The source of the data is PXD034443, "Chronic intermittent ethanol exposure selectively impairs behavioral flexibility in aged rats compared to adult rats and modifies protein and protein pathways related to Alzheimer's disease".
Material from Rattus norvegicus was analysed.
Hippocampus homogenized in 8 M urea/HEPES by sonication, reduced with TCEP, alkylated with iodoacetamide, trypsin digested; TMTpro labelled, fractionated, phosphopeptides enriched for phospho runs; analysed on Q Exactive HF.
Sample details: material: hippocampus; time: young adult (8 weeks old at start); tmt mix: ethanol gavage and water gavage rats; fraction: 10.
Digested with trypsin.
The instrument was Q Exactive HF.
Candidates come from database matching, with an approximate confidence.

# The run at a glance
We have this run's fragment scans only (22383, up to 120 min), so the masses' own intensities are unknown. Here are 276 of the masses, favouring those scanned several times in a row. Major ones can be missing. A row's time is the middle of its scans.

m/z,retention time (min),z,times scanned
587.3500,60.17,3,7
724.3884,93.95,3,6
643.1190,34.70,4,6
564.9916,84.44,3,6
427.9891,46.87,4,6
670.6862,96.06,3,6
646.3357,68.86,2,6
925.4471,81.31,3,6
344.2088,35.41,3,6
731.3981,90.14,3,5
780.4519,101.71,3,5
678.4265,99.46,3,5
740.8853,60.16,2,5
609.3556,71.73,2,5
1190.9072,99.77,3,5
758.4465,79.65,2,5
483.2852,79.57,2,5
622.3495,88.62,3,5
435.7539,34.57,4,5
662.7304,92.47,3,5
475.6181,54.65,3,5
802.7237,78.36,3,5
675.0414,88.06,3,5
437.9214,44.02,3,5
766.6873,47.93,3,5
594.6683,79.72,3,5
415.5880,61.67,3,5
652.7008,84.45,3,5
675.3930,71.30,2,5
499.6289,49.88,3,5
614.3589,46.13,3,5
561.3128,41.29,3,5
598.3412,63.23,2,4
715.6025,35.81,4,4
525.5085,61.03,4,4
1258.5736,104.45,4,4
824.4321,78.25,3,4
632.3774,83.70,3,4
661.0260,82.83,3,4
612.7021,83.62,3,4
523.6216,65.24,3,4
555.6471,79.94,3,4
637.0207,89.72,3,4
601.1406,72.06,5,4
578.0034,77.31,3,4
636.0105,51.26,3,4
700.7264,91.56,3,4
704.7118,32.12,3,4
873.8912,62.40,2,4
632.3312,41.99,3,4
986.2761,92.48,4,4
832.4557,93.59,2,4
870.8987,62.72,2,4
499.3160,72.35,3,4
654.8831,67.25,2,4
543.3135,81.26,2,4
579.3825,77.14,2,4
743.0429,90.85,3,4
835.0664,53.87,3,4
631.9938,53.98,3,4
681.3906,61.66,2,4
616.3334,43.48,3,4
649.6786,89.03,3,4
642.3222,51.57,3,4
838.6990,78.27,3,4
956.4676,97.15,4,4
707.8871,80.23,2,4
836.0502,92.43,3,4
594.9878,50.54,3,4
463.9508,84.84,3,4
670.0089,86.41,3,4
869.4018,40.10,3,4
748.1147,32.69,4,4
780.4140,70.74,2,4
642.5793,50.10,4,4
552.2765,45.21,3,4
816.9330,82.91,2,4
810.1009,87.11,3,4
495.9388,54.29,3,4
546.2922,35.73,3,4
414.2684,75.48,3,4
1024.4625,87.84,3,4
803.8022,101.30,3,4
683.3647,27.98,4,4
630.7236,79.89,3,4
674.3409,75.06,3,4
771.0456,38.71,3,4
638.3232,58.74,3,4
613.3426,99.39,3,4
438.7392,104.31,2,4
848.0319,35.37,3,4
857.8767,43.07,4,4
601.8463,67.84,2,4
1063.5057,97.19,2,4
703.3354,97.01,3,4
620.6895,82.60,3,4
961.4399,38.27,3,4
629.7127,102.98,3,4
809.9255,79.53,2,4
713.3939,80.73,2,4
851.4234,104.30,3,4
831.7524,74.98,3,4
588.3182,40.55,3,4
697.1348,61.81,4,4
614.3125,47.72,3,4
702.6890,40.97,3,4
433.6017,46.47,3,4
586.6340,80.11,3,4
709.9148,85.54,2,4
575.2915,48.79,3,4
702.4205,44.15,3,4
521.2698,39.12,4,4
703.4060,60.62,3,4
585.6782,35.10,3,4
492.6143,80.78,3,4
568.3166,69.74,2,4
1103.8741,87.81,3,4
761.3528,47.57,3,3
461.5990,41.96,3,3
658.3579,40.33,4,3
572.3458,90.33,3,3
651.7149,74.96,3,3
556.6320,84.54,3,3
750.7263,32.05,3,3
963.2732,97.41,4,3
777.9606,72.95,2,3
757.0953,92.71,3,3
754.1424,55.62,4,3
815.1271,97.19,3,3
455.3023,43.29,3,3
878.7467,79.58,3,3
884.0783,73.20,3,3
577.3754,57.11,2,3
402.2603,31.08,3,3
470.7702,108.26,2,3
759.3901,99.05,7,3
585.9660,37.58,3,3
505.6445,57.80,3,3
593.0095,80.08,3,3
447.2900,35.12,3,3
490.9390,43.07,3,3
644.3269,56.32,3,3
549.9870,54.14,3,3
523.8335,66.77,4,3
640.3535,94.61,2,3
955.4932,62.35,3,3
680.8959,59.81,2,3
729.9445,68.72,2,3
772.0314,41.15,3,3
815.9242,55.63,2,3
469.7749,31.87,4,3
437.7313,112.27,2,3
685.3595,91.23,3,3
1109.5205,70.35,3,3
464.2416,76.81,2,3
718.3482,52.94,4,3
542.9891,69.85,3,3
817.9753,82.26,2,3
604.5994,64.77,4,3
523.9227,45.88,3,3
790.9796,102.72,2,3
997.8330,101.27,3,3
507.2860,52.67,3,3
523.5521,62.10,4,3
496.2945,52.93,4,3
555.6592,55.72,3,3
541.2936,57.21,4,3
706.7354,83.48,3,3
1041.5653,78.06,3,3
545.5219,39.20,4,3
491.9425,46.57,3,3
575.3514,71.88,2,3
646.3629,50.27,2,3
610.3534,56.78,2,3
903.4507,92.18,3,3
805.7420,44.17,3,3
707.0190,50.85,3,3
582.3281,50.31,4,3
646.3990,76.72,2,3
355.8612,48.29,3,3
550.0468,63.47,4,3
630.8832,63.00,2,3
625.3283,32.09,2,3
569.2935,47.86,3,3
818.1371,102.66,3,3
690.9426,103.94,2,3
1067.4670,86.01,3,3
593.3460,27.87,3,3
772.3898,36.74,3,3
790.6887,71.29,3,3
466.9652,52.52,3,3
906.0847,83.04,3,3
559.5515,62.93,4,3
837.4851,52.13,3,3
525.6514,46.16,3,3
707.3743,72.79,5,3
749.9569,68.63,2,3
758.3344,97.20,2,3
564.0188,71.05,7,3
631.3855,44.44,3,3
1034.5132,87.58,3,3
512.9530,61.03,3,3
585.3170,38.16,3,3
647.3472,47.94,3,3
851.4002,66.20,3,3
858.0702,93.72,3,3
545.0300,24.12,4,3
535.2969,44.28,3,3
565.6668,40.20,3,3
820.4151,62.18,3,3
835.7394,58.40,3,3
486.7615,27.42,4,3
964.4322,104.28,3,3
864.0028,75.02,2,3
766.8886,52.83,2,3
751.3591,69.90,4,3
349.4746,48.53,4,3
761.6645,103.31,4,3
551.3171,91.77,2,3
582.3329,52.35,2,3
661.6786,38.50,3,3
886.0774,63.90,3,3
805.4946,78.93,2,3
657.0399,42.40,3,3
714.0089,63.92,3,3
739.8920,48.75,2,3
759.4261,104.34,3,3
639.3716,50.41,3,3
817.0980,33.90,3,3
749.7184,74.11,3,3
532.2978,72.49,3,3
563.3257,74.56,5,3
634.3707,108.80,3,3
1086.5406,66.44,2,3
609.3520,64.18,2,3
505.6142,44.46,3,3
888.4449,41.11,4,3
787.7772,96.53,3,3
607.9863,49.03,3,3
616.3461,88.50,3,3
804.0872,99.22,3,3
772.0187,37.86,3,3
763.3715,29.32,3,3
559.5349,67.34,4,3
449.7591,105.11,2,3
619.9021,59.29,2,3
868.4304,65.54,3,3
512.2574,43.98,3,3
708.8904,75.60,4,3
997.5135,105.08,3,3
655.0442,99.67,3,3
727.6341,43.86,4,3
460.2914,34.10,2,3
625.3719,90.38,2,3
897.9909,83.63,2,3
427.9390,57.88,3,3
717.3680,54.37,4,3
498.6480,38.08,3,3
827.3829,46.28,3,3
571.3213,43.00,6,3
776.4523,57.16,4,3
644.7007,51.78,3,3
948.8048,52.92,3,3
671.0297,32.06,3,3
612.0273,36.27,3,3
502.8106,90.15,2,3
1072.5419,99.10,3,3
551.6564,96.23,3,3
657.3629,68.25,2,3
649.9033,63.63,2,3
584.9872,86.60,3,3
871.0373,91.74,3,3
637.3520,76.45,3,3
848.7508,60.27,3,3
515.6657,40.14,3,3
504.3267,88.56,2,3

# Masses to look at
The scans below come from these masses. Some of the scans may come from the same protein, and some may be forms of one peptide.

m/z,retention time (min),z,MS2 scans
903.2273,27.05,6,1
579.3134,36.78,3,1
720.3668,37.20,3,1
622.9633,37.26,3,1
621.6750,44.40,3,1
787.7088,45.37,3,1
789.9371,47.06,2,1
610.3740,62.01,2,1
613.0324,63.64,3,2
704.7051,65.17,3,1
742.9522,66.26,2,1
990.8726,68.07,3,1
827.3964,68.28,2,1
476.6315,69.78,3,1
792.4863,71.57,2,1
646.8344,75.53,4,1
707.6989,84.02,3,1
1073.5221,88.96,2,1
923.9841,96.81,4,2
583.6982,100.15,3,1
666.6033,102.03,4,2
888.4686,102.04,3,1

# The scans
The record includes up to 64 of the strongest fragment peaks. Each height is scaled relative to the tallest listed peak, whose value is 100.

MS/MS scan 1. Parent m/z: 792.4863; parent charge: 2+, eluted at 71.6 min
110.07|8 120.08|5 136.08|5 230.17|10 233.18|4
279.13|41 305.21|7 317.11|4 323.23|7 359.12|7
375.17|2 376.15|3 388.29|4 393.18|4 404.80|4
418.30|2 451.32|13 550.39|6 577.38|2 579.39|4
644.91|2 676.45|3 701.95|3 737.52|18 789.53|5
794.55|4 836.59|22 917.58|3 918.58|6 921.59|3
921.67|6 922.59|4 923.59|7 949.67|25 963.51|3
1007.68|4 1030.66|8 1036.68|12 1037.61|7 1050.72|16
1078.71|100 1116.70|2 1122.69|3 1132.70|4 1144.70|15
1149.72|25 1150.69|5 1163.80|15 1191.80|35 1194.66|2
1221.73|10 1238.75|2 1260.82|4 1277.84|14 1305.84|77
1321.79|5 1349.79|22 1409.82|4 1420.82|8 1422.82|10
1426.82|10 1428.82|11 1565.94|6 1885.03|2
Potential peptides:
1. (+304.21)-K(+304.21)VIEINPY: almost certain
Peaks accounted for: 136.08 [imm Y] | 279.13 [y2] | 305.21 [tag ion] | 375.17 [y3-H2O] | 376.15 [y3-NH3] | 393.18 [y3] | 644.91 [b6-NH3^2] | 701.95 [b7^2] | 737.52 [b1] | 836.59 [b2] | 921.67 [a3] | 949.67 [b3] | 1050.72 [a4] | 1078.71 [b4] | 1163.80 [a5] | 1191.80 [b5] | 1277.84 [a6] | 1305.84 [b6]

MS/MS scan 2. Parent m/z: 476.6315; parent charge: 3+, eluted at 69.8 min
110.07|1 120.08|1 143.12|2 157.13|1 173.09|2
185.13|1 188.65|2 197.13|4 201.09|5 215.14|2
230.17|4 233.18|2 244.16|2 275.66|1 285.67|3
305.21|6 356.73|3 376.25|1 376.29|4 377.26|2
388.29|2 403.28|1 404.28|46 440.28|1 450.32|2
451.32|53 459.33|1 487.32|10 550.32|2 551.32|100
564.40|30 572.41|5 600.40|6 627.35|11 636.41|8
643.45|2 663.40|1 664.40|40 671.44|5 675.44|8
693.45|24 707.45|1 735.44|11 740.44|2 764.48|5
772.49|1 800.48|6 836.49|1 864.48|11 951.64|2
Potential peptides:
1. (+304.21)-VM(+15.99)LAELK(+304.21): almost certain
Peaks accounted for: 157.13 [LA-CO internal] | 173.09 [AE-CO internal] | 185.13 [LA internal] | 201.09 [AE internal] | 305.21 [tag ion] | 376.29 [a1] | 404.28 [b1] | 451.32 [y1] | 487.32 [b2-CH4SO] | 551.32 [b2] | 564.40 [y2] | 600.40 [b3-CH4SO] | 636.41 [a3] | 664.40 [b3] | 671.44 [b4-CH4SO] | 675.44 [y3-H2O] | 693.45 [y3] | 707.45 [a4] | 735.44 [b4] | 764.48 [y4] | 800.48 [b5-CH4SO] | 836.49 [a5] | 864.48 [b5]

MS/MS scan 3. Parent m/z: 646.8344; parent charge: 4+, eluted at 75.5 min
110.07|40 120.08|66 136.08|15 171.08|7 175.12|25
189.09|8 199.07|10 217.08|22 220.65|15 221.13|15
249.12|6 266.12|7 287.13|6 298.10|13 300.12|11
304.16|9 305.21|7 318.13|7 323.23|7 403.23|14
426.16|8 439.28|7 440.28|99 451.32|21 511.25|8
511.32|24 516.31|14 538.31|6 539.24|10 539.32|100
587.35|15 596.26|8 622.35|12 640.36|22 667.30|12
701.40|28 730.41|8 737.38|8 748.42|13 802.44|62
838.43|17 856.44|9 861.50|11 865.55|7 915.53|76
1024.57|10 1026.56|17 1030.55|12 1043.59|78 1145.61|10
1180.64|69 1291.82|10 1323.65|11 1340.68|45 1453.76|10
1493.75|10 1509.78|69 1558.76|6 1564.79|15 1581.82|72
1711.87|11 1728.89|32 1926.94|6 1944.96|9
Potential peptides:
1. (+304.21)-YATDTFAGLC(+57.02)HQLTNALVER: almost certain
Peaks accounted for: 110.07 [imm H] | 120.08 [imm F] | 136.08 [imm Y] | 175.12 [y1] | 189.09 [TD-CO internal] | 199.07 [TD-H2O internal] | 217.08 [TD internal] | 221.13 [TF-CO internal] | 249.12 [TF internal] | 266.12 [HQ internal] | 287.13 [y2-NH3] | 298.10 [C(+57.02)H internal] | 300.12 [TDT-H2O internal] | 304.16 [y2] | 305.21 [tag ion] | 318.13 [TDT internal] | 403.23 [y3] | 426.16 [C(+57.02)HQ internal] | 440.28 [a1] | 511.32 [a2] | 516.31 [y4] | 539.24 [LC(+57.02)HQ internal] | 539.32 [b2] | 587.35 [y5] | 622.35 [b3-H2O] | 640.36 [b3] | 701.40 [y6] | 737.38 [b4-H2O] | 802.44 [y7] | 838.43 [b5-H2O] | 856.44 [b5] | 915.53 [y8] | 1026.56 [y9-NH3] | 1043.59 [y9] | 1180.64 [y10] | 1323.65 [y11-NH3] | 1340.68 [y11] | 1453.76 [y12] | 1493.75 [y13-NH3] | 1564.79 [y14-NH3] | 1581.82 [y14] | 1711.87 [y15-NH3] | 1728.89 [y15] | 1926.94 [y17-H2O] | 1944.96 [y17]

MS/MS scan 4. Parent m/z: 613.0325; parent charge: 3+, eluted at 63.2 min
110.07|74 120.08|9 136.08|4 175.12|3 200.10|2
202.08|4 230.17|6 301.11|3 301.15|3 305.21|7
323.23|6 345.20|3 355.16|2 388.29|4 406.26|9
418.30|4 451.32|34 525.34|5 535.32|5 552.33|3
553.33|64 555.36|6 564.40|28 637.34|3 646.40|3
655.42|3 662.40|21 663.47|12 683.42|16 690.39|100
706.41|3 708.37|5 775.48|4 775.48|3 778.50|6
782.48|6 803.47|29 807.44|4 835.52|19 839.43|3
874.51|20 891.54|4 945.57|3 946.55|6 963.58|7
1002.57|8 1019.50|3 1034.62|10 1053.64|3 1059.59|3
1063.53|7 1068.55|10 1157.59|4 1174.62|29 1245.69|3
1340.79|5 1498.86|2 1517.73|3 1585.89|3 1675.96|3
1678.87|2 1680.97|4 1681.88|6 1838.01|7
Potential peptides:
1. (+304.21)-TFHLAQGDVLK(+304.21): almost certain
Peaks accounted for: 110.07 [imm H] | 120.08 [imm F] | 200.10 [AQ internal] | 301.11 [QGD internal] | 305.21 [tag ion] | 406.26 [b1] | 451.32 [y1] | 525.34 [a2] | 535.32 [b2-H2O] | 553.33 [b2] | 564.40 [y2] | 662.40 [a3] | 663.47 [y3] | 690.39 [b3] | 775.48 [a4] | 778.50 [y4] | 803.47 [b4] | 835.52 [y5] | 874.51 [b5] | 945.57 [y6-H2O] | 946.55 [y6-NH3] | 963.58 [y6] | 1002.57 [b6] | 1034.62 [y7] | 1059.59 [b7] | 1157.59 [b8-NH3] | 1174.62 [b8]

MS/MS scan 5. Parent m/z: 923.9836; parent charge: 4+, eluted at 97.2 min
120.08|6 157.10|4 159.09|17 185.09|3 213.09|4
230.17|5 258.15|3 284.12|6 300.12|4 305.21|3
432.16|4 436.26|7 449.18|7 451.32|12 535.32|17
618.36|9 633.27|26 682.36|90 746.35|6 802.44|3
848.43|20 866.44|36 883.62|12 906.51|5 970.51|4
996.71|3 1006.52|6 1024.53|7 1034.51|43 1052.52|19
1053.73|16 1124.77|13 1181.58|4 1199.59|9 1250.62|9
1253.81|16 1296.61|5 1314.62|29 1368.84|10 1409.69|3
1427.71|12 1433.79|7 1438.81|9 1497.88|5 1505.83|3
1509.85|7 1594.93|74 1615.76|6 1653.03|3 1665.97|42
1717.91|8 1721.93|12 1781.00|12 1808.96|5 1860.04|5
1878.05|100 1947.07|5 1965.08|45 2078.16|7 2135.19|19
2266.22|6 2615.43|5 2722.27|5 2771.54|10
Potential peptides:
1. (+304.21)-MVM(+15.99)PSWFDLMGLSPDAPEDEAGIK(+304.21)K(+304.21): almost certain
Peaks accounted for: 120.08 [imm F] | 157.10 [PS-CO internal] | 159.09 [imm W] | 185.09 [PS internal] | 213.09 [PD internal] | 258.15 [GLS internal] | 284.12 [PDA internal] | 300.12 [SPD internal] | 305.21 [tag ion] | 436.26 [b1] | 449.18 [WFD internal] | 451.32 [y1] | 535.32 [b2] | 618.36 [b3-CH4SO] | 633.27 [PSWFD internal] | 682.36 [b3] | 746.35 [PSWFDL internal] | 802.44 [b5-CH4SO] | 848.43 [b5-H2O] | 866.44 [b5] | 883.62 [y2] | 996.71 [y3] | 1024.53 [a6] | 1034.51 [b6-H2O] | 1052.52 [b6] | 1053.73 [y4] | 1124.77 [y5] | 1181.58 [b7-H2O] | 1199.59 [b7] | 1250.62 [b8-CH4SO] | 1253.81 [y6] | 1296.61 [b8-H2O] | 1314.62 [b8] | 1368.84 [y7] | 1409.69 [b9-H2O] | 1427.71 [b9] | 1497.88 [y8] | 1594.93 [y9] | 1615.76 [b11] | 1665.97 [y10] | 1781.00 [y11] | 1860.04 [y12-H2O] | 1878.05 [y12] | 1947.07 [y13-H2O] | 1965.08 [y13] | 2078.16 [y14] | 2135.19 [y15] | 2266.22 [y16]

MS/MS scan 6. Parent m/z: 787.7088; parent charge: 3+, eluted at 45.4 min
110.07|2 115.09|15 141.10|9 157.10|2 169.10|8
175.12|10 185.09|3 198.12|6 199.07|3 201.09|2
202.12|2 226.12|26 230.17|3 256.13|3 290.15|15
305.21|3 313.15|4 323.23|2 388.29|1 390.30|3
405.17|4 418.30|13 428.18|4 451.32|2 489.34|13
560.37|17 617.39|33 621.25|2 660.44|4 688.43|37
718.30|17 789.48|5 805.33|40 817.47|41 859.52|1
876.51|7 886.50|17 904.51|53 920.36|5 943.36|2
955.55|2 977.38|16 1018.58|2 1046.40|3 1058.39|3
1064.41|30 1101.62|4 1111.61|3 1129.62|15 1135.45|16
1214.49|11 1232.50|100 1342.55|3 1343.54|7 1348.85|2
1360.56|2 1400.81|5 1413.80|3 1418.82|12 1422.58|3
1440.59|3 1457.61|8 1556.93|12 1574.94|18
Potential peptides:
1. (+304.21)-LAAGAESPQPASGN(+0.98)SPSEDDR: almost certain
Peaks accounted for: 141.10 [PA-CO internal] | 157.10 [SP-CO internal] | 169.10 [PA internal] | 175.12 [y1] | 185.09 [SP internal] | 198.12 [PQ-CO internal] | 201.09 [AE internal] | 226.12 [PQ internal] | 256.13 [PAS internal] | 290.15 [y2] | 305.21 [tag ion] | 313.15 [SPQ internal] | 390.30 [a1] | 405.17 [y3] | 418.30 [b1] | 428.18 [PASGN(+0.98) internal] | 489.34 [b2] | 560.37 [b3] | 617.39 [b4] | 621.25 [y5] | 660.44 [a5] | 688.43 [b5] | 718.30 [y6] | 789.48 [a6] | 805.33 [y7] | 817.47 [b6] | 876.51 [a7] | 886.50 [b7-H2O] | 904.51 [b7] | 920.36 [y8] | 977.38 [y9] | 1046.40 [y10-H2O] | 1064.41 [y10] | 1101.62 [a9] | 1111.61 [b9-H2O] | 1129.62 [b9] | 1135.45 [y11] | 1214.49 [y12-H2O] | 1232.50 [y12] | 1342.55 [y13-H2O] | 1343.54 [y13-NH3] | 1360.56 [y13] | 1440.59 [y14-NH3] | 1457.61 [y14]

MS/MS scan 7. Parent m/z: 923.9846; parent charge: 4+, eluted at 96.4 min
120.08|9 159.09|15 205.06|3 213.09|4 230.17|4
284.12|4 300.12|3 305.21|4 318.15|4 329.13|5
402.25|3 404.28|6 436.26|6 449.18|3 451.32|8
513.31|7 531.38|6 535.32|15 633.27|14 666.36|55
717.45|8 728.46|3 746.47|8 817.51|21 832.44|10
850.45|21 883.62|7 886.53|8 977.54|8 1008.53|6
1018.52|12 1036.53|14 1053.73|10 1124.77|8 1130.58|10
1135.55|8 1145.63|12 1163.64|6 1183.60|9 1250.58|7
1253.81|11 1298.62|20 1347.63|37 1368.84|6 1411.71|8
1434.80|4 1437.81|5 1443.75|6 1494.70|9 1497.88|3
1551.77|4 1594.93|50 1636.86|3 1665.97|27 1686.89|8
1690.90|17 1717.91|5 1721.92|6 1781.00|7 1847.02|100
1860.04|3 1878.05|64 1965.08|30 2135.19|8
The same precursor as scan 5. A modification may sit on another residue here, which would move the fragments between the two sites. Shared peaks include scan 5's y7, y8, y9, y10, y11, y12, y13 and y15.
Potential peptides:
1. (+304.21)-MVMPSWFDLM(+15.99)GLSPDAPEDEAGIK(+304.21)K(+304.21): almost certain
Peaks accounted for: 120.08 [imm F] | 159.09 [imm W] | 205.06 [M(+15.99)G internal] | 213.09 [PD internal] | 284.12 [PDA internal] | 300.12 [SPD internal] | 305.21 [tag ion] | 318.15 [LM(+15.99)G internal] | 436.26 [b1] | 449.18 [WFD internal] | 451.32 [y1] | 535.32 [b2] | 633.27 [PSWFD internal] | 666.36 [b3] | 832.44 [b5-H2O] | 850.45 [b5] | 883.62 [y2] | 1008.53 [a6] | 1018.52 [b6-H2O] | 1036.53 [b6] | 1053.73 [y4] | 1124.77 [y5] | 1183.60 [b7] | 1253.81 [y6] | 1298.62 [b8] | 1368.84 [y7] | 1411.71 [b9] | 1497.88 [y8] | 1551.77 [b11-CH4SO] | 1594.93 [y9] | 1665.97 [y10] | 1781.00 [y11] | 1860.04 [y12-H2O] | 1878.05 [y12] | 1965.08 [y13] | 2135.19 [y15]

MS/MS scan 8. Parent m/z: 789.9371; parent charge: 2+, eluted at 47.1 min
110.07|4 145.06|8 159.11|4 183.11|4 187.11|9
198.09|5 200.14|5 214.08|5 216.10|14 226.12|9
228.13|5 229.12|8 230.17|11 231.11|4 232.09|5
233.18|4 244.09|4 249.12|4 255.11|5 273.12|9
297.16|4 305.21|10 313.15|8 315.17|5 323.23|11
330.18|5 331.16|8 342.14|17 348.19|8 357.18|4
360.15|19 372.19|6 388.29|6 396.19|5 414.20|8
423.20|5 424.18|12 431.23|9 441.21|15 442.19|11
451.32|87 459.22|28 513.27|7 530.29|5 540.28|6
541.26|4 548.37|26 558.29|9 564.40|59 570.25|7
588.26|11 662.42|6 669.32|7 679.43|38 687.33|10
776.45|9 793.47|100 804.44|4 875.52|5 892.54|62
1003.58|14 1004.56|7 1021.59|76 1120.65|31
Potential peptides:
1. VSGSQVEVNDIK(+304.21): almost certain
Peaks accounted for: 145.06 [SG internal] | 159.11 [a2] | 187.11 [b2] | 198.09 [SQ-H2O internal] | 200.14 [QV-CO internal] | 214.08 [SGS-H2O internal] | 216.10 [SQ internal] | 226.12 [b3-H2O] | 228.13 [QV internal] | 229.12 [VE internal] | 232.09 [SGS internal] | 255.11 [GSQ-H2O internal] | 273.12 [GSQ internal] | 297.16 [SQV-H2O internal] | 305.21 [tag ion] | 313.15 [b4-H2O] | 315.17 [SQV internal] | 331.16 [b4] | 357.18 [QVE internal] | 360.15 [SGSQ internal] | 372.19 [GSQV internal] | 431.23 [a5] | 441.21 [b5-H2O] | 442.19 [b5-NH3] | 451.32 [y1] | 459.22 [b5] | 530.29 [a6] | 540.28 [b6-H2O] | 541.26 [b6-NH3] | 558.29 [b6] | 564.40 [y2] | 669.32 [b7-H2O] | 679.43 [y3] | 687.33 [b7] | 776.45 [y4-NH3] | 793.47 [y4] | 875.52 [y5-NH3] | 892.54 [y5] | 1003.58 [y6-H2O] | 1004.56 [y6-NH3] | 1021.59 [y6] | 1120.65 [y7]

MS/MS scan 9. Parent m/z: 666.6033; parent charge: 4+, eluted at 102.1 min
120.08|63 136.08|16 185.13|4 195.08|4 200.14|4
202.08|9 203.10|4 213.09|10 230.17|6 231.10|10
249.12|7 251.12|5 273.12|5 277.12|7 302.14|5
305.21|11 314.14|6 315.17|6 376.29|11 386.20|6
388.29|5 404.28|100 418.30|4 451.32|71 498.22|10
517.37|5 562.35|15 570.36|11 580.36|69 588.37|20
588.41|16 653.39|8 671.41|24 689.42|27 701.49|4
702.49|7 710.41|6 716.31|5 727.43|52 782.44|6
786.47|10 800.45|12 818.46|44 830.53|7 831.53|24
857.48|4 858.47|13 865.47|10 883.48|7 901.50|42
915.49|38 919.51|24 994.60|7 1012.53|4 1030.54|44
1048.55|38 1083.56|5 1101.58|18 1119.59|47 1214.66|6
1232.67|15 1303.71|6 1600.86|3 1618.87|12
Potential peptides:
1. (+304.21)-VPSTETEALASNLMGMFEK(+304.21): almost certain
Peaks accounted for: 120.08 [imm F] | 185.13 [AL internal] | 202.08 [SN internal] | 203.10 [TE-CO internal] | 213.09 [TE-H2O internal] | 231.10 [TE internal] | 249.12 [FE-CO internal] | 273.12 [ASN internal] | 277.12 [FE internal] | 302.14 [TEA internal] | 305.21 [tag ion] | 315.17 [SNL internal] | 376.29 [a1] | 386.20 [LASN internal] | 404.28 [b1] | 451.32 [y1] | 562.35 [y2-H2O] | 570.36 [b3-H2O] | 580.36 [y2] | 588.37 [b3] | 671.41 [b4-H2O] | 689.42 [b4] | 710.41 [y3-NH3] | 727.43 [y3] | 800.45 [b5-H2O] | 818.46 [b5] | 858.47 [y4] | 901.50 [b6-H2O] | 915.49 [y5] | 919.51 [b6] | 1030.54 [b7-H2O] | 1048.55 [b7] | 1101.58 [b8-H2O] | 1119.59 [b8] | 1214.66 [b9-H2O] | 1232.67 [b9] | 1303.71 [b10]

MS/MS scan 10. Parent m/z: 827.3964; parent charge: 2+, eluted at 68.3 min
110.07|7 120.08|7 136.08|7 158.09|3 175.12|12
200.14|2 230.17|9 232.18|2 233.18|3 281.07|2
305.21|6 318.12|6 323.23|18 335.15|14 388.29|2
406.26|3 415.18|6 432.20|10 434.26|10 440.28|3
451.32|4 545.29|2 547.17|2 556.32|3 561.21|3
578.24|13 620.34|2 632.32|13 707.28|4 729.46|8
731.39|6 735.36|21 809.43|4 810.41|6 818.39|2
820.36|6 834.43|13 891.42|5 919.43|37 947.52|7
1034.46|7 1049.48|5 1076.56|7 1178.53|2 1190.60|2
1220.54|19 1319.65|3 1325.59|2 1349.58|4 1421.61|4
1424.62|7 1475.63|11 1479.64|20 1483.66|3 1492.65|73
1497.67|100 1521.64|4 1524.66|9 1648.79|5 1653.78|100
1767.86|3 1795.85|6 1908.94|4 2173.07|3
Potential peptides:
1. (+304.21)-EWDVLENEC(+57.02)R: almost certain
Peaks accounted for: 158.09 [y1-NH3] | 175.12 [y1] | 305.21 [tag ion] | 318.12 [y2-NH3] | 335.15 [y2] | 406.26 [a1] | 434.26 [b1] | 561.21 [y4-NH3] | 578.24 [y4] | 620.34 [b2] | 707.28 [y5] | 735.36 [b3] | 818.39 [precursor-H2O^2] | 820.36 [y6] | 834.43 [b4] | 919.43 [y7] | 947.52 [b5] | 1034.46 [y8] | 1076.56 [b6] | 1190.60 [b7] | 1220.54 [y9] | 1319.65 [b8] | 1653.78 [precursor]

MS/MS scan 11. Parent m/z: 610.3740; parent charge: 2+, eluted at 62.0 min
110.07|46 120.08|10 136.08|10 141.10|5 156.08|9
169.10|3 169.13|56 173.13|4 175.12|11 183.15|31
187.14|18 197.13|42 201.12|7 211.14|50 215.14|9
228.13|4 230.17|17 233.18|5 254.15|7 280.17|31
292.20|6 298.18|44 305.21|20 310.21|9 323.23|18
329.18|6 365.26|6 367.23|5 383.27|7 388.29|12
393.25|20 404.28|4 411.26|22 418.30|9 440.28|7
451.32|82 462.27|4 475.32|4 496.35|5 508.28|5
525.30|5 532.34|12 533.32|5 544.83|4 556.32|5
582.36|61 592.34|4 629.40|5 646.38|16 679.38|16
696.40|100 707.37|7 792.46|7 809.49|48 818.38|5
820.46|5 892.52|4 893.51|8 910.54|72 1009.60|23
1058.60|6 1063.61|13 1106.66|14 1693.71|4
Potential peptides:
1. IPVTLNMK(+304.21): almost certain
Peaks accounted for: 169.13 [PV-CO internal] | 173.13 [VT-CO internal] | 183.15 [a2] | 187.14 [TL-CO internal] | 197.13 [PV internal] | 201.12 [VT internal] | 211.14 [b2] | 215.14 [TL internal] | 228.13 [LN internal] | 280.17 [PVT-H2O internal] | 292.20 [b3-H2O] | 298.18 [PVT internal] | 305.21 [tag ion] | 310.21 [b3] | 329.18 [TLN internal] | 383.27 [a4] | 393.25 [b4-H2O] | 411.26 [b4] | 451.32 [y1] | 525.30 [PVTLN internal] | 544.83 [y7-H2O^2] | 582.36 [y2] | 679.38 [y3-NH3] | 696.40 [y3] | 792.46 [y4-NH3] | 809.49 [y4] | 892.52 [y5-H2O] | 893.51 [y5-NH3] | 910.54 [y5] | 1009.60 [y6] | 1106.66 [y7]

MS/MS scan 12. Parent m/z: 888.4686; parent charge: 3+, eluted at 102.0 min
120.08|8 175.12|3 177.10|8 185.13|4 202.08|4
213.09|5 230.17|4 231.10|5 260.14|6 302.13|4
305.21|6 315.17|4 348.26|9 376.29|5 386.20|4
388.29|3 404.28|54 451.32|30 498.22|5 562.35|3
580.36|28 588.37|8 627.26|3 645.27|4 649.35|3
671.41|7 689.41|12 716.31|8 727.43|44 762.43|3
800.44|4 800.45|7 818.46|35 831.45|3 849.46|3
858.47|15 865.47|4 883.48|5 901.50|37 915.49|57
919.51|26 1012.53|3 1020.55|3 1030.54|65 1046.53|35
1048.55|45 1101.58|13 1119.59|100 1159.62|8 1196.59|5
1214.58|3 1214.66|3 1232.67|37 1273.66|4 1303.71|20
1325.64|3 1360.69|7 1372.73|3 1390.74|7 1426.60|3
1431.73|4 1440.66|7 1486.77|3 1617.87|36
The same neutral mass as scan 9, at another charge and at about the same time. The peaks in common include that scan's b8, b9, b10, y1, y2, y3, y4 and y5.
Potential peptides:
1. (+304.21)-VPSTETEALASNLMGMFEK(+304.21): almost certain
Peaks accounted for: 120.08 [imm F] | 185.13 [AL internal] | 202.08 [SN internal] | 213.09 [TE-H2O internal] | 231.10 [TE internal] | 302.13 [TEA internal] | 305.21 [tag ion] | 315.17 [SNL internal] | 376.29 [a1] | 386.20 [LASN internal] | 404.28 [b1] | 451.32 [y1] | 562.35 [y2-H2O] | 580.36 [y2] | 588.37 [b3] | 645.27 [PSTETE internal] | 671.41 [b4-H2O] | 689.41 [b4] | 727.43 [y3] | 800.45 [b5-H2O] | 818.46 [b5] | 858.47 [y4] | 901.50 [b6-H2O] | 915.49 [y5] | 919.51 [b6] | 1020.55 [a7] | 1030.54 [b7-H2O] | 1046.53 [y6] | 1048.55 [b7] | 1101.58 [b8-H2O] | 1119.59 [b8] | 1159.62 [y7] | 1214.66 [b9-H2O] | 1232.67 [b9] | 1273.66 [y8] | 1303.71 [b10] | 1360.69 [y9] | 1372.73 [b11-H2O] | 1390.74 [b11] | 1431.73 [y10] | 1486.77 [b12-H2O] | 1617.87 [b13]

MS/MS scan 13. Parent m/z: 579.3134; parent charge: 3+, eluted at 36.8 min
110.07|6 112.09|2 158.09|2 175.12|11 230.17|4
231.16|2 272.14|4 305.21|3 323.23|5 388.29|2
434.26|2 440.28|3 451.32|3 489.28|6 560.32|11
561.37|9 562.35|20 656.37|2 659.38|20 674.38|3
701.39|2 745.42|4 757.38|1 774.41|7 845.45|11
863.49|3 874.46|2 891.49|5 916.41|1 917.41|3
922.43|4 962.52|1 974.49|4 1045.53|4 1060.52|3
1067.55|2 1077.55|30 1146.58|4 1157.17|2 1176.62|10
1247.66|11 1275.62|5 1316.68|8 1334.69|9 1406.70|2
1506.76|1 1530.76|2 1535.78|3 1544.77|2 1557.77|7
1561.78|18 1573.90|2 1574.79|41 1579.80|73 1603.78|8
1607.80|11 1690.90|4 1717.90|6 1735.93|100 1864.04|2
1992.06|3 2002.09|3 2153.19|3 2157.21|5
Potential peptides:
1. (+304.21)-RETAEADVASLNR: almost certain
Peaks accounted for: 112.09 [imm R-NH3] | 158.09 [y1-NH3] | 175.12 [y1] | 231.16 [b1^2] | 272.14 [y2-NH3] | 305.21 [tag ion] | 489.28 [y4] | 560.32 [y5] | 659.38 [y6] | 674.38 [b3-NH3] | 745.42 [b4-NH3] | 757.38 [y7-NH3] | 774.41 [y7] | 845.45 [y8] | 863.49 [a5] | 874.46 [b5-NH3] | 891.49 [b5] | 962.52 [b6] | 974.49 [y9] | 1045.53 [y10] | 1060.52 [b7-NH3] | 1077.55 [b7] | 1146.58 [y11] | 1176.62 [b8] | 1247.66 [b9] | 1275.62 [y12] | 1316.68 [b10-H2O] | 1334.69 [b10] | 1735.93 [precursor]

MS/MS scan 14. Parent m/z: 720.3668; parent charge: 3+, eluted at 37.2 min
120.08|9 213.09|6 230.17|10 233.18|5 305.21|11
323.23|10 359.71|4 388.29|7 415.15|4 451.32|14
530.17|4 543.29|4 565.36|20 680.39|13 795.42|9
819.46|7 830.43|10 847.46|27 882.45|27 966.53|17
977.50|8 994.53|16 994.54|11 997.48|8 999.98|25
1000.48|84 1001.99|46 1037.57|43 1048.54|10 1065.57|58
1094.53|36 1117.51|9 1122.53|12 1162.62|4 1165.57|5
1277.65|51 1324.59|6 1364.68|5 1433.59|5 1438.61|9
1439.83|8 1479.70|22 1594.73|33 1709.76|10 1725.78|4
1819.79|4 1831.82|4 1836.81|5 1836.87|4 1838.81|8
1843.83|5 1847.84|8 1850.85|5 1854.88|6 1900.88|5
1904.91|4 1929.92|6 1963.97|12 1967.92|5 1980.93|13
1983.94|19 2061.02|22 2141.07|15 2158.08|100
Potential peptides:
1. (+304.21)-RQEEFAPDSDDNK(+304.21): almost certain
Peaks accounted for: 120.08 [imm F] | 305.21 [tag ion] | 359.71 [b3^2] | 415.15 [PDSD internal] | 451.32 [y1] | 530.17 [PDSDD internal] | 565.36 [y2] | 680.39 [y3] | 795.42 [y4] | 819.46 [a4] | 830.43 [b4-NH3] | 847.46 [b4] | 882.45 [y5] | 966.53 [a5] | 977.50 [b5-NH3] | 994.53 [b5] | 997.48 [y6] | 1037.57 [a6] | 1048.54 [b6-NH3] | 1065.57 [b6] | 1094.53 [y7] | 1162.62 [b7] | 1165.57 [y8] | 1277.65 [b8] | 1364.68 [b9] | 1479.70 [b10] | 1594.73 [b11]

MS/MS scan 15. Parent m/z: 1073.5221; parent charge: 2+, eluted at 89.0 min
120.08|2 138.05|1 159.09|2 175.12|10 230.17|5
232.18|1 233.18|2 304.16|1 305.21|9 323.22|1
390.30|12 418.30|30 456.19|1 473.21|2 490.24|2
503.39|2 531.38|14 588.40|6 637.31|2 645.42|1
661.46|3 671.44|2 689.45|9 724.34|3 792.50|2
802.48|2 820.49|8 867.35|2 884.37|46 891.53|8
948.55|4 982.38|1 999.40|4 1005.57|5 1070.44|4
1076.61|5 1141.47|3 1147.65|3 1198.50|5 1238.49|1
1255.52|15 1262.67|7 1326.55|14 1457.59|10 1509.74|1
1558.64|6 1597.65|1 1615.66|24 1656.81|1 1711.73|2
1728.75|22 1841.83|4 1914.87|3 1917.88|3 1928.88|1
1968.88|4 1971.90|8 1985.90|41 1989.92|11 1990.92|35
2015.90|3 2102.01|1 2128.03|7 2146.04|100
Potential peptides:
1. (+304.21)-LLGTMAGGAADC(+57.02)SFWER: almost certain
Peaks accounted for: 120.08 [imm F] | 159.09 [imm W] | 175.12 [y1] | 304.16 [y2] | 305.21 [tag ion] | 390.30 [a1] | 418.30 [b1] | 473.21 [y3-NH3] | 490.24 [y3] | 503.39 [a2] | 531.38 [b2] | 588.40 [b3] | 637.31 [y4] | 661.46 [a4] | 671.44 [b4-H2O] | 689.45 [b4] | 724.34 [y5] | 792.50 [a5] | 802.48 [b5-H2O] | 820.49 [b5] | 867.35 [y6-NH3] | 884.37 [y6] | 891.53 [b6] | 948.55 [b7] | 982.38 [y7-NH3] | 999.40 [y7] | 1005.57 [b8] | 1070.44 [y8] | 1076.61 [b9] | 1141.47 [y9] | 1147.65 [b10] | 1198.50 [y10] | 1238.49 [y11-NH3] | 1255.52 [y11] | 1262.67 [b11] | 1326.55 [y12] | 1457.59 [y13] | 1509.74 [b13] | 1558.64 [y14] | 1597.65 [y15-H2O] | 1615.66 [y15] | 1656.81 [b14] | 1711.73 [y16-NH3] | 1728.75 [y16] | 2146.04 [precursor]

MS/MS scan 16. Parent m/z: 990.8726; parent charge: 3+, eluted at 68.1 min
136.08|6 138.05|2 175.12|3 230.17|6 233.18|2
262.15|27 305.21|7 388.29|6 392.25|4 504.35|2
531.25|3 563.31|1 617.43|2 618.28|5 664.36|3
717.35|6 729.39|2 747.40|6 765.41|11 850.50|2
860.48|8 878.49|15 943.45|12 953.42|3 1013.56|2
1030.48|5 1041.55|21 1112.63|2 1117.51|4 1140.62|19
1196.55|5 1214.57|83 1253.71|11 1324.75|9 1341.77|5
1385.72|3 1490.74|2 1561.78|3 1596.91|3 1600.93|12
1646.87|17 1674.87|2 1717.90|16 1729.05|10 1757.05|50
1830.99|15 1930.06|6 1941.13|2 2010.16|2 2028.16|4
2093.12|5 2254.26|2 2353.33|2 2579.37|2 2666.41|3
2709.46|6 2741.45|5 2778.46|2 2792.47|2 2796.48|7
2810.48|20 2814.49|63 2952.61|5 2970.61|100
Potential peptides:
1. (+304.21)-SGGGTTLYVLAK(+304.21)PSSPEVSGPDSR: almost certain
Peaks accounted for: 136.08 [imm Y] | 175.12 [y1] | 262.15 [y2] | 305.21 [tag ion] | 392.25 [b1] | 504.35 [AK(+304.21) internal] | 531.25 [y5] | 563.31 [b4] | 617.43 [LAK(+304.21) internal] | 618.28 [y6] | 664.36 [b5] | 717.35 [y7] | 747.40 [b6-H2O] | 765.41 [b6] | 850.50 [a7] | 860.48 [b7-H2O] | 878.49 [b7] | 943.45 [y9] | 1013.56 [a8] | 1030.48 [y10] | 1041.55 [b8] | 1112.63 [a9] | 1117.51 [y11] | 1140.62 [b9] | 1196.55 [y12-H2O] | 1214.57 [y12] | 1253.71 [b10] | 1324.75 [b11] | 1646.87 [y13] | 1717.90 [y14] | 1729.05 [a12] | 1757.05 [b12] | 1830.99 [y15] | 1930.06 [y16] | 1941.13 [b14] | 2010.16 [b15-H2O] | 2028.16 [b15] | 2093.12 [y17] | 2254.26 [b17] | 2353.33 [b18] | 2579.37 [y23] | 2709.46 [b22] | 2778.46 [b23-H2O] | 2796.48 [b23] | 2970.61 [precursor]

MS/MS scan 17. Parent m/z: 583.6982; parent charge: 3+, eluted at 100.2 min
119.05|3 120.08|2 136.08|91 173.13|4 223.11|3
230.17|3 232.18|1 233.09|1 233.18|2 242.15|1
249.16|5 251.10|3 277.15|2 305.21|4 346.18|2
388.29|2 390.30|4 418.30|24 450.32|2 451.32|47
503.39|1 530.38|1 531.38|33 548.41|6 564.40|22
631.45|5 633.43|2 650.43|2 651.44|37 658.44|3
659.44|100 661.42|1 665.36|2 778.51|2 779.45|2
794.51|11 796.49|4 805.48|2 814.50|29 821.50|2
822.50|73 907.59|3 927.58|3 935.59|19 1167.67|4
Potential peptides:
1. (+304.21)-LLQYLYSLK(+304.21): almost certain
Peaks accounted for: 136.08 [imm Y] | 223.11 [YS-CO internal] | 233.09 [YS-H2O internal] | 242.15 [LQ internal] | 249.16 [YL-CO internal] | 251.10 [YS internal] | 277.15 [YL internal] | 305.21 [tag ion] | 390.30 [a1] | 418.30 [b1] | 451.32 [y1] | 503.39 [a2] | 531.38 [b2] | 564.40 [y2] | 631.45 [a3] | 633.43 [y3-H2O] | 651.44 [y3] | 659.44 [b3] | 794.51 [a4] | 796.49 [y4-H2O] | 805.48 [b4-NH3] | 814.50 [y4] | 822.50 [b4] | 907.59 [a5] | 927.58 [y5] | 935.59 [b5] | 1167.67 [b7-H2O]

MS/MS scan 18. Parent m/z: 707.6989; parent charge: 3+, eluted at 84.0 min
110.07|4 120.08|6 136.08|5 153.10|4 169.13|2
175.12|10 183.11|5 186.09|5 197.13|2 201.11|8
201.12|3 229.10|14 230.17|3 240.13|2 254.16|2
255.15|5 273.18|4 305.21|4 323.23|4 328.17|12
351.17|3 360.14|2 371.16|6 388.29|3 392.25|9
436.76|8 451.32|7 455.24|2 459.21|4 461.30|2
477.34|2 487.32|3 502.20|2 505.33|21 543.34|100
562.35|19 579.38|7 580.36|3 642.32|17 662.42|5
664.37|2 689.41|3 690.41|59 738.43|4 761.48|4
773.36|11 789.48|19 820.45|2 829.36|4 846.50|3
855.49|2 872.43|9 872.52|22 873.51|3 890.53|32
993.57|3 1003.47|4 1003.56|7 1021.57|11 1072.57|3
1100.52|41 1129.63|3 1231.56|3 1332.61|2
Potential peptides:
1. (+304.21)-SIGQVTMPMVMPSADPR: almost certain
Peaks accounted for: 175.12 [y1] | 183.11 [VT-H2O internal] | 186.09 [GQ internal] | 201.11 [MP-CO internal] | 201.12 [VT internal] | 229.10 [MP internal] | 254.16 [y2-H2O] | 255.15 [y2-NH3] | 305.21 [tag ion] | 328.17 [PMV internal] | 360.14 [MPM internal] | 371.16 [PSAD internal] | 392.25 [b1] | 459.21 [MPMV internal] | 477.34 [a2] | 487.32 [b2-H2O] | 505.33 [b2] | 562.35 [b3] | 642.32 [y6] | 662.42 [a4] | 690.41 [b4] | 761.48 [a5] | 773.36 [y7] | 789.48 [b5] | 872.43 [y8] | 872.52 [b6-H2O] | 873.51 [b6-NH3] | 890.53 [b6] | 993.57 [a7] | 1003.47 [y9] | 1003.56 [b7-H2O] | 1021.57 [b7] | 1100.52 [y10] | 1231.56 [y11] | 1332.61 [y12]

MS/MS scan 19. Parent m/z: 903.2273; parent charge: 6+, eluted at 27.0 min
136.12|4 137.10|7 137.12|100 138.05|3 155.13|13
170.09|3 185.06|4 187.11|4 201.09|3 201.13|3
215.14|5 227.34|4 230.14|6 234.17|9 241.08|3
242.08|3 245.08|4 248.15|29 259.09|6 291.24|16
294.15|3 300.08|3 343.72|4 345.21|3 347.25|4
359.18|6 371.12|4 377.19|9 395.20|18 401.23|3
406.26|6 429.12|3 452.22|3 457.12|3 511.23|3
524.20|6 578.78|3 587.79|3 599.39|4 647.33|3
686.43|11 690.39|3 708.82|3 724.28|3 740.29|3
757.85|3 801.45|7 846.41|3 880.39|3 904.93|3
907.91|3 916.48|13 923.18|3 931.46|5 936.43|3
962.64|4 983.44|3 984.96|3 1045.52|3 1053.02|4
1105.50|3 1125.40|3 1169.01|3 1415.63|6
Potential peptides: no peptide assigned

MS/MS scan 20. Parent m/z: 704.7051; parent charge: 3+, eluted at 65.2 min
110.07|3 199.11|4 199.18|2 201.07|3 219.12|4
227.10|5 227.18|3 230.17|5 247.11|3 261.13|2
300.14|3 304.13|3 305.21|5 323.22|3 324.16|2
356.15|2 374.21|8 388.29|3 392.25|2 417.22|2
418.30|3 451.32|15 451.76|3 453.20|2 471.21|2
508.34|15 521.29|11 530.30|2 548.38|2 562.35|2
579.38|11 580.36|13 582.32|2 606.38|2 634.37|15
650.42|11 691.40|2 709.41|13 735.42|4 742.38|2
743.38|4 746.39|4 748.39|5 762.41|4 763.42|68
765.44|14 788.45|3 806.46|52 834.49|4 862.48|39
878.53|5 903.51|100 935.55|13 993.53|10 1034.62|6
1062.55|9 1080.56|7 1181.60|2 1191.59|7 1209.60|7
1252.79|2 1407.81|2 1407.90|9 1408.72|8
Potential peptides:
1. (+304.21)-SEIEVMSEPPEEK(+304.21): almost certain
Peaks accounted for: 199.11 [EP-CO internal] | 227.10 [EP internal] | 305.21 [tag ion] | 324.16 [EPP internal] | 356.15 [PEE internal] | 392.25 [b1] | 451.32 [y1] | 453.20 [EPPE internal] | 521.29 [b2] | 562.35 [y2-H2O] | 580.36 [y2] | 606.38 [a3] | 634.37 [b3] | 691.40 [y3-H2O] | 709.41 [y3] | 735.42 [a4] | 763.42 [b4] | 788.45 [y4-H2O] | 806.46 [y4] | 834.49 [a5] | 862.48 [b5] | 903.51 [y5] | 993.53 [b6] | 1062.55 [b7-H2O] | 1080.56 [b7] | 1181.60 [a8] | 1191.59 [b8-H2O] | 1209.60 [b8]

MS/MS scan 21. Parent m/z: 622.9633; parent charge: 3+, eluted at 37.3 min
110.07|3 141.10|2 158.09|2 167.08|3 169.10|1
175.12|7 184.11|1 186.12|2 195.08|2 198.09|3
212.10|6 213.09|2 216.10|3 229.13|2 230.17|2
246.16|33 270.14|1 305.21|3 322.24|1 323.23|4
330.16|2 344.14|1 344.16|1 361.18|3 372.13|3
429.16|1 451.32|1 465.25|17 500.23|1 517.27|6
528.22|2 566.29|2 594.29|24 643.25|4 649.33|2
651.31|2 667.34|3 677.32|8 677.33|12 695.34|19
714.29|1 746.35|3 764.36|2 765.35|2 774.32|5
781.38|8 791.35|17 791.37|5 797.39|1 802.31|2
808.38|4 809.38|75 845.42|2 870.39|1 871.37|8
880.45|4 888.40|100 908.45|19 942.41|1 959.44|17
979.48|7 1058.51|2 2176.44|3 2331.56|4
Potential peptides:
1. (+304.21)-C(+57.02)ETNVAPNC(+57.02)GVDAR: almost certain
Peaks accounted for: 141.10 [AP-CO internal] | 158.09 [y1-NH3] | 169.10 [AP internal] | 175.12 [y1] | 184.11 [PN-CO internal] | 198.09 [TN-H2O internal] | 212.10 [PN internal] | 216.10 [TN internal] | 229.13 [y2-NH3] | 246.16 [y2] | 305.21 [tag ion] | 344.16 [y3-NH3] | 361.18 [y3] | 372.13 [PNC(+57.02) internal] | 429.16 [PNC(+57.02)G internal] | 465.25 [b1] | 517.27 [y5] | 528.22 [PNC(+57.02)GV internal] | 566.29 [a2] | 594.29 [b2] | 643.25 [PNC(+57.02)GVD internal] | 667.34 [a3] | 677.33 [b3-H2O] | 695.34 [b3] | 774.32 [y7-NH3] | 781.38 [a4] | 791.35 [y7] | 791.37 [b4-H2O] | 809.38 [b4] | 870.39 [y8-H2O] | 871.37 [y8-NH3] | 880.45 [a5] | 888.40 [y8] | 908.45 [b5] | 942.41 [y9-NH3] | 959.44 [y9] | 979.48 [b6] | 1058.51 [y10]

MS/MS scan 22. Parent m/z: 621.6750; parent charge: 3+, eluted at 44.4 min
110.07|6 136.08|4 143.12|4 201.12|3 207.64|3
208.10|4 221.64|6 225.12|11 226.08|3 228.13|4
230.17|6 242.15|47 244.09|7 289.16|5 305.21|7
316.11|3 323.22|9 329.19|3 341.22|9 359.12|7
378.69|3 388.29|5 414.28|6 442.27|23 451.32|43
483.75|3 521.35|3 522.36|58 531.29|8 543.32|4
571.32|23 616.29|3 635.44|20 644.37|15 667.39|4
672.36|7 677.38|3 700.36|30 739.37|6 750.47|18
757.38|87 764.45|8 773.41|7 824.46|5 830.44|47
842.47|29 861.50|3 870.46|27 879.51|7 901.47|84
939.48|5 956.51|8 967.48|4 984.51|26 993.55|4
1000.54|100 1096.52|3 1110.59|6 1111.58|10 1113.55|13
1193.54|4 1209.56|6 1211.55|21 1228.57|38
Potential peptides:
1. (+304.21)-HEEGLNEDLAK(+304.21): almost certain
Peaks accounted for: 110.07 [imm H] | 221.64 [b1^2] | 226.08 [NE-H2O internal] | 228.13 [LN internal] | 244.09 [NE internal] | 305.21 [tag ion] | 316.11 [EEG internal] | 359.12 [NED internal] | 414.28 [a1] | 442.27 [b1] | 451.32 [y1] | 483.75 [b6-H2O^2] | 522.36 [y2] | 543.32 [a2] | 571.32 [b2] | 635.44 [y3] | 672.36 [a3] | 700.36 [b3] | 739.37 [b4-H2O] | 750.47 [y4] | 757.38 [b4] | 842.47 [a5] | 861.50 [y5-H2O] | 870.46 [b5] | 879.51 [y5] | 956.51 [a6] | 967.48 [b6-NH3] | 984.51 [b6] | 993.55 [y6] | 1096.52 [b7-NH3] | 1113.55 [b7] | 1211.55 [b8-NH3] | 1228.57 [b8]

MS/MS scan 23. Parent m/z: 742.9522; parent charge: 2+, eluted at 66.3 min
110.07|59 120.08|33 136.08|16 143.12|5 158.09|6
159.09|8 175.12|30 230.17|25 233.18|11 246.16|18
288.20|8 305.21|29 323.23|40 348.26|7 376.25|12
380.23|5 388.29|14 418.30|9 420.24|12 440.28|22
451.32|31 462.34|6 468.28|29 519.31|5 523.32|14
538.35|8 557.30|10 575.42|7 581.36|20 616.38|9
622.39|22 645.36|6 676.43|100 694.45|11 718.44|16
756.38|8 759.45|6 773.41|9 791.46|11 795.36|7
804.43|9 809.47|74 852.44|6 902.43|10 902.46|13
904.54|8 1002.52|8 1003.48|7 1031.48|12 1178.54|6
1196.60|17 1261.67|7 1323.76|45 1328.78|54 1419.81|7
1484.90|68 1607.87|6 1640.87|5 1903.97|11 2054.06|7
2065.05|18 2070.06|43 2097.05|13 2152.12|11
Potential peptides:
1. (+304.21)-YILDPQK(+304.21): almost certain
Peaks accounted for: 136.08 [imm Y] | 305.21 [tag ion] | 440.28 [a1] | 451.32 [y1] | 468.28 [b1] | 581.36 [b2] | 676.43 [y3] | 694.45 [b3] | 791.46 [y4] | 809.47 [b4] | 904.54 [y5] | 1484.90 [precursor]

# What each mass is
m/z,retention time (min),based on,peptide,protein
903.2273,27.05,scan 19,no label,-
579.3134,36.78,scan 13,(+304.21)-RETAEADVASLNR,Tpm1 (or a close relative)
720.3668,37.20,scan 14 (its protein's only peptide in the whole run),(+304.21)-RQEEFAPDSDDNK(+304.21),Inf2 (rests on one peptide)
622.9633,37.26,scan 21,(+304.21)-C(+57.02)ETNVAPNC(+57.02)GVDAR,Prkce
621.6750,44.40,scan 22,(+304.21)-HEEGLNEDLAK(+304.21),Snrk
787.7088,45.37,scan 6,(+304.21)-LAAGAESPQPASGN(+0.98)SPSEDDR,Prkce
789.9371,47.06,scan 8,VSGSQVEVNDIK(+304.21),Srgap2
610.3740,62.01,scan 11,IPVTLNMK(+304.21),Lypla2
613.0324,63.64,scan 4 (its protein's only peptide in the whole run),(+304.21)-TFHLAQGDVLK(+304.21),Csmd3 (rests on one peptide)
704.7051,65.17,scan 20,(+304.21)-SEIEVMSEPPEEK(+304.21),Srgap2
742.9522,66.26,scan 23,(+304.21)-YILDPQK(+304.21),Snrk
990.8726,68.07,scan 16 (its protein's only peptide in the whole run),(+304.21)-SGGGTTLYVLAK(+304.21)PSSPEVSGPDSR,Sirpa (rests on one peptide)
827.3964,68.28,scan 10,(+304.21)-EWDVLENEC(+57.02)R,Slmap
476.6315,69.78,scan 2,(+304.21)-VM(+15.99)LAELK(+304.21),Prkce
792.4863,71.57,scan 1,(+304.21)-K(+304.21)VIEINPY,Psmb5 (or a close relative)
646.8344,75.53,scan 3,(+304.21)-YATDTFAGLC(+57.02)HQLTNALVER,Cops3
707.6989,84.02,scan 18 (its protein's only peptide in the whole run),(+304.21)-SIGQVTMPMVMPSADPR,Rnf214 (rests on one peptide)
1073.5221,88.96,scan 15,(+304.21)-LLGTMAGGAADC(+57.02)SFWER,Psmb5
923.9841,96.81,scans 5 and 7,(+304.21)-MVM(+15.99)PSWFDLMGLSPDAPEDEAGIK(+304.21)K(+304.21),Lypla2
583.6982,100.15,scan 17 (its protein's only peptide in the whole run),(+304.21)-LLQYLYSLK(+304.21),Fntb (rests on one peptide)
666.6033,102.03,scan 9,(+304.21)-VPSTETEALASNLMGMFEK(+304.21),Gdi1
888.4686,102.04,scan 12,(+304.21)-VPSTETEALASNLMGMFEK(+304.21),Gdi1

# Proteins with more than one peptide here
- Scans 1 and 15: 2 peptides of Proteasome subunit beta type-5 (Psmb5, P28075). These scans cover residues 92-116 of its 263 residues. 1 of the peptides could also come from a close relative.
- Scans 2, 6 and 21: 3 peptides of Protein kinase C epsilon type (Prkce, P09216). These scans cover residues 284-297, 323-343 and 422-428 of its 737 residues.
- Scans 5, 7 and 11: 2 peptides of Acyl-protein thioesterase 2 (Lypla2, Q9QYL8). These scans cover residues 62-94 of its 231 residues.
- Scans 8 and 20: 2 peptides of SLIT-ROBO Rho GTPase-activating protein 2 (Srgap2, D4A208). These scans cover residues 528-539 and 799-811 of its 1071 residues.
- Scans 22 and 23: 2 peptides of SNF-related serine/threonine-protein kinase (Snrk, Q63553). These scans cover residues 107-117 and 664-670 of its 746 residues.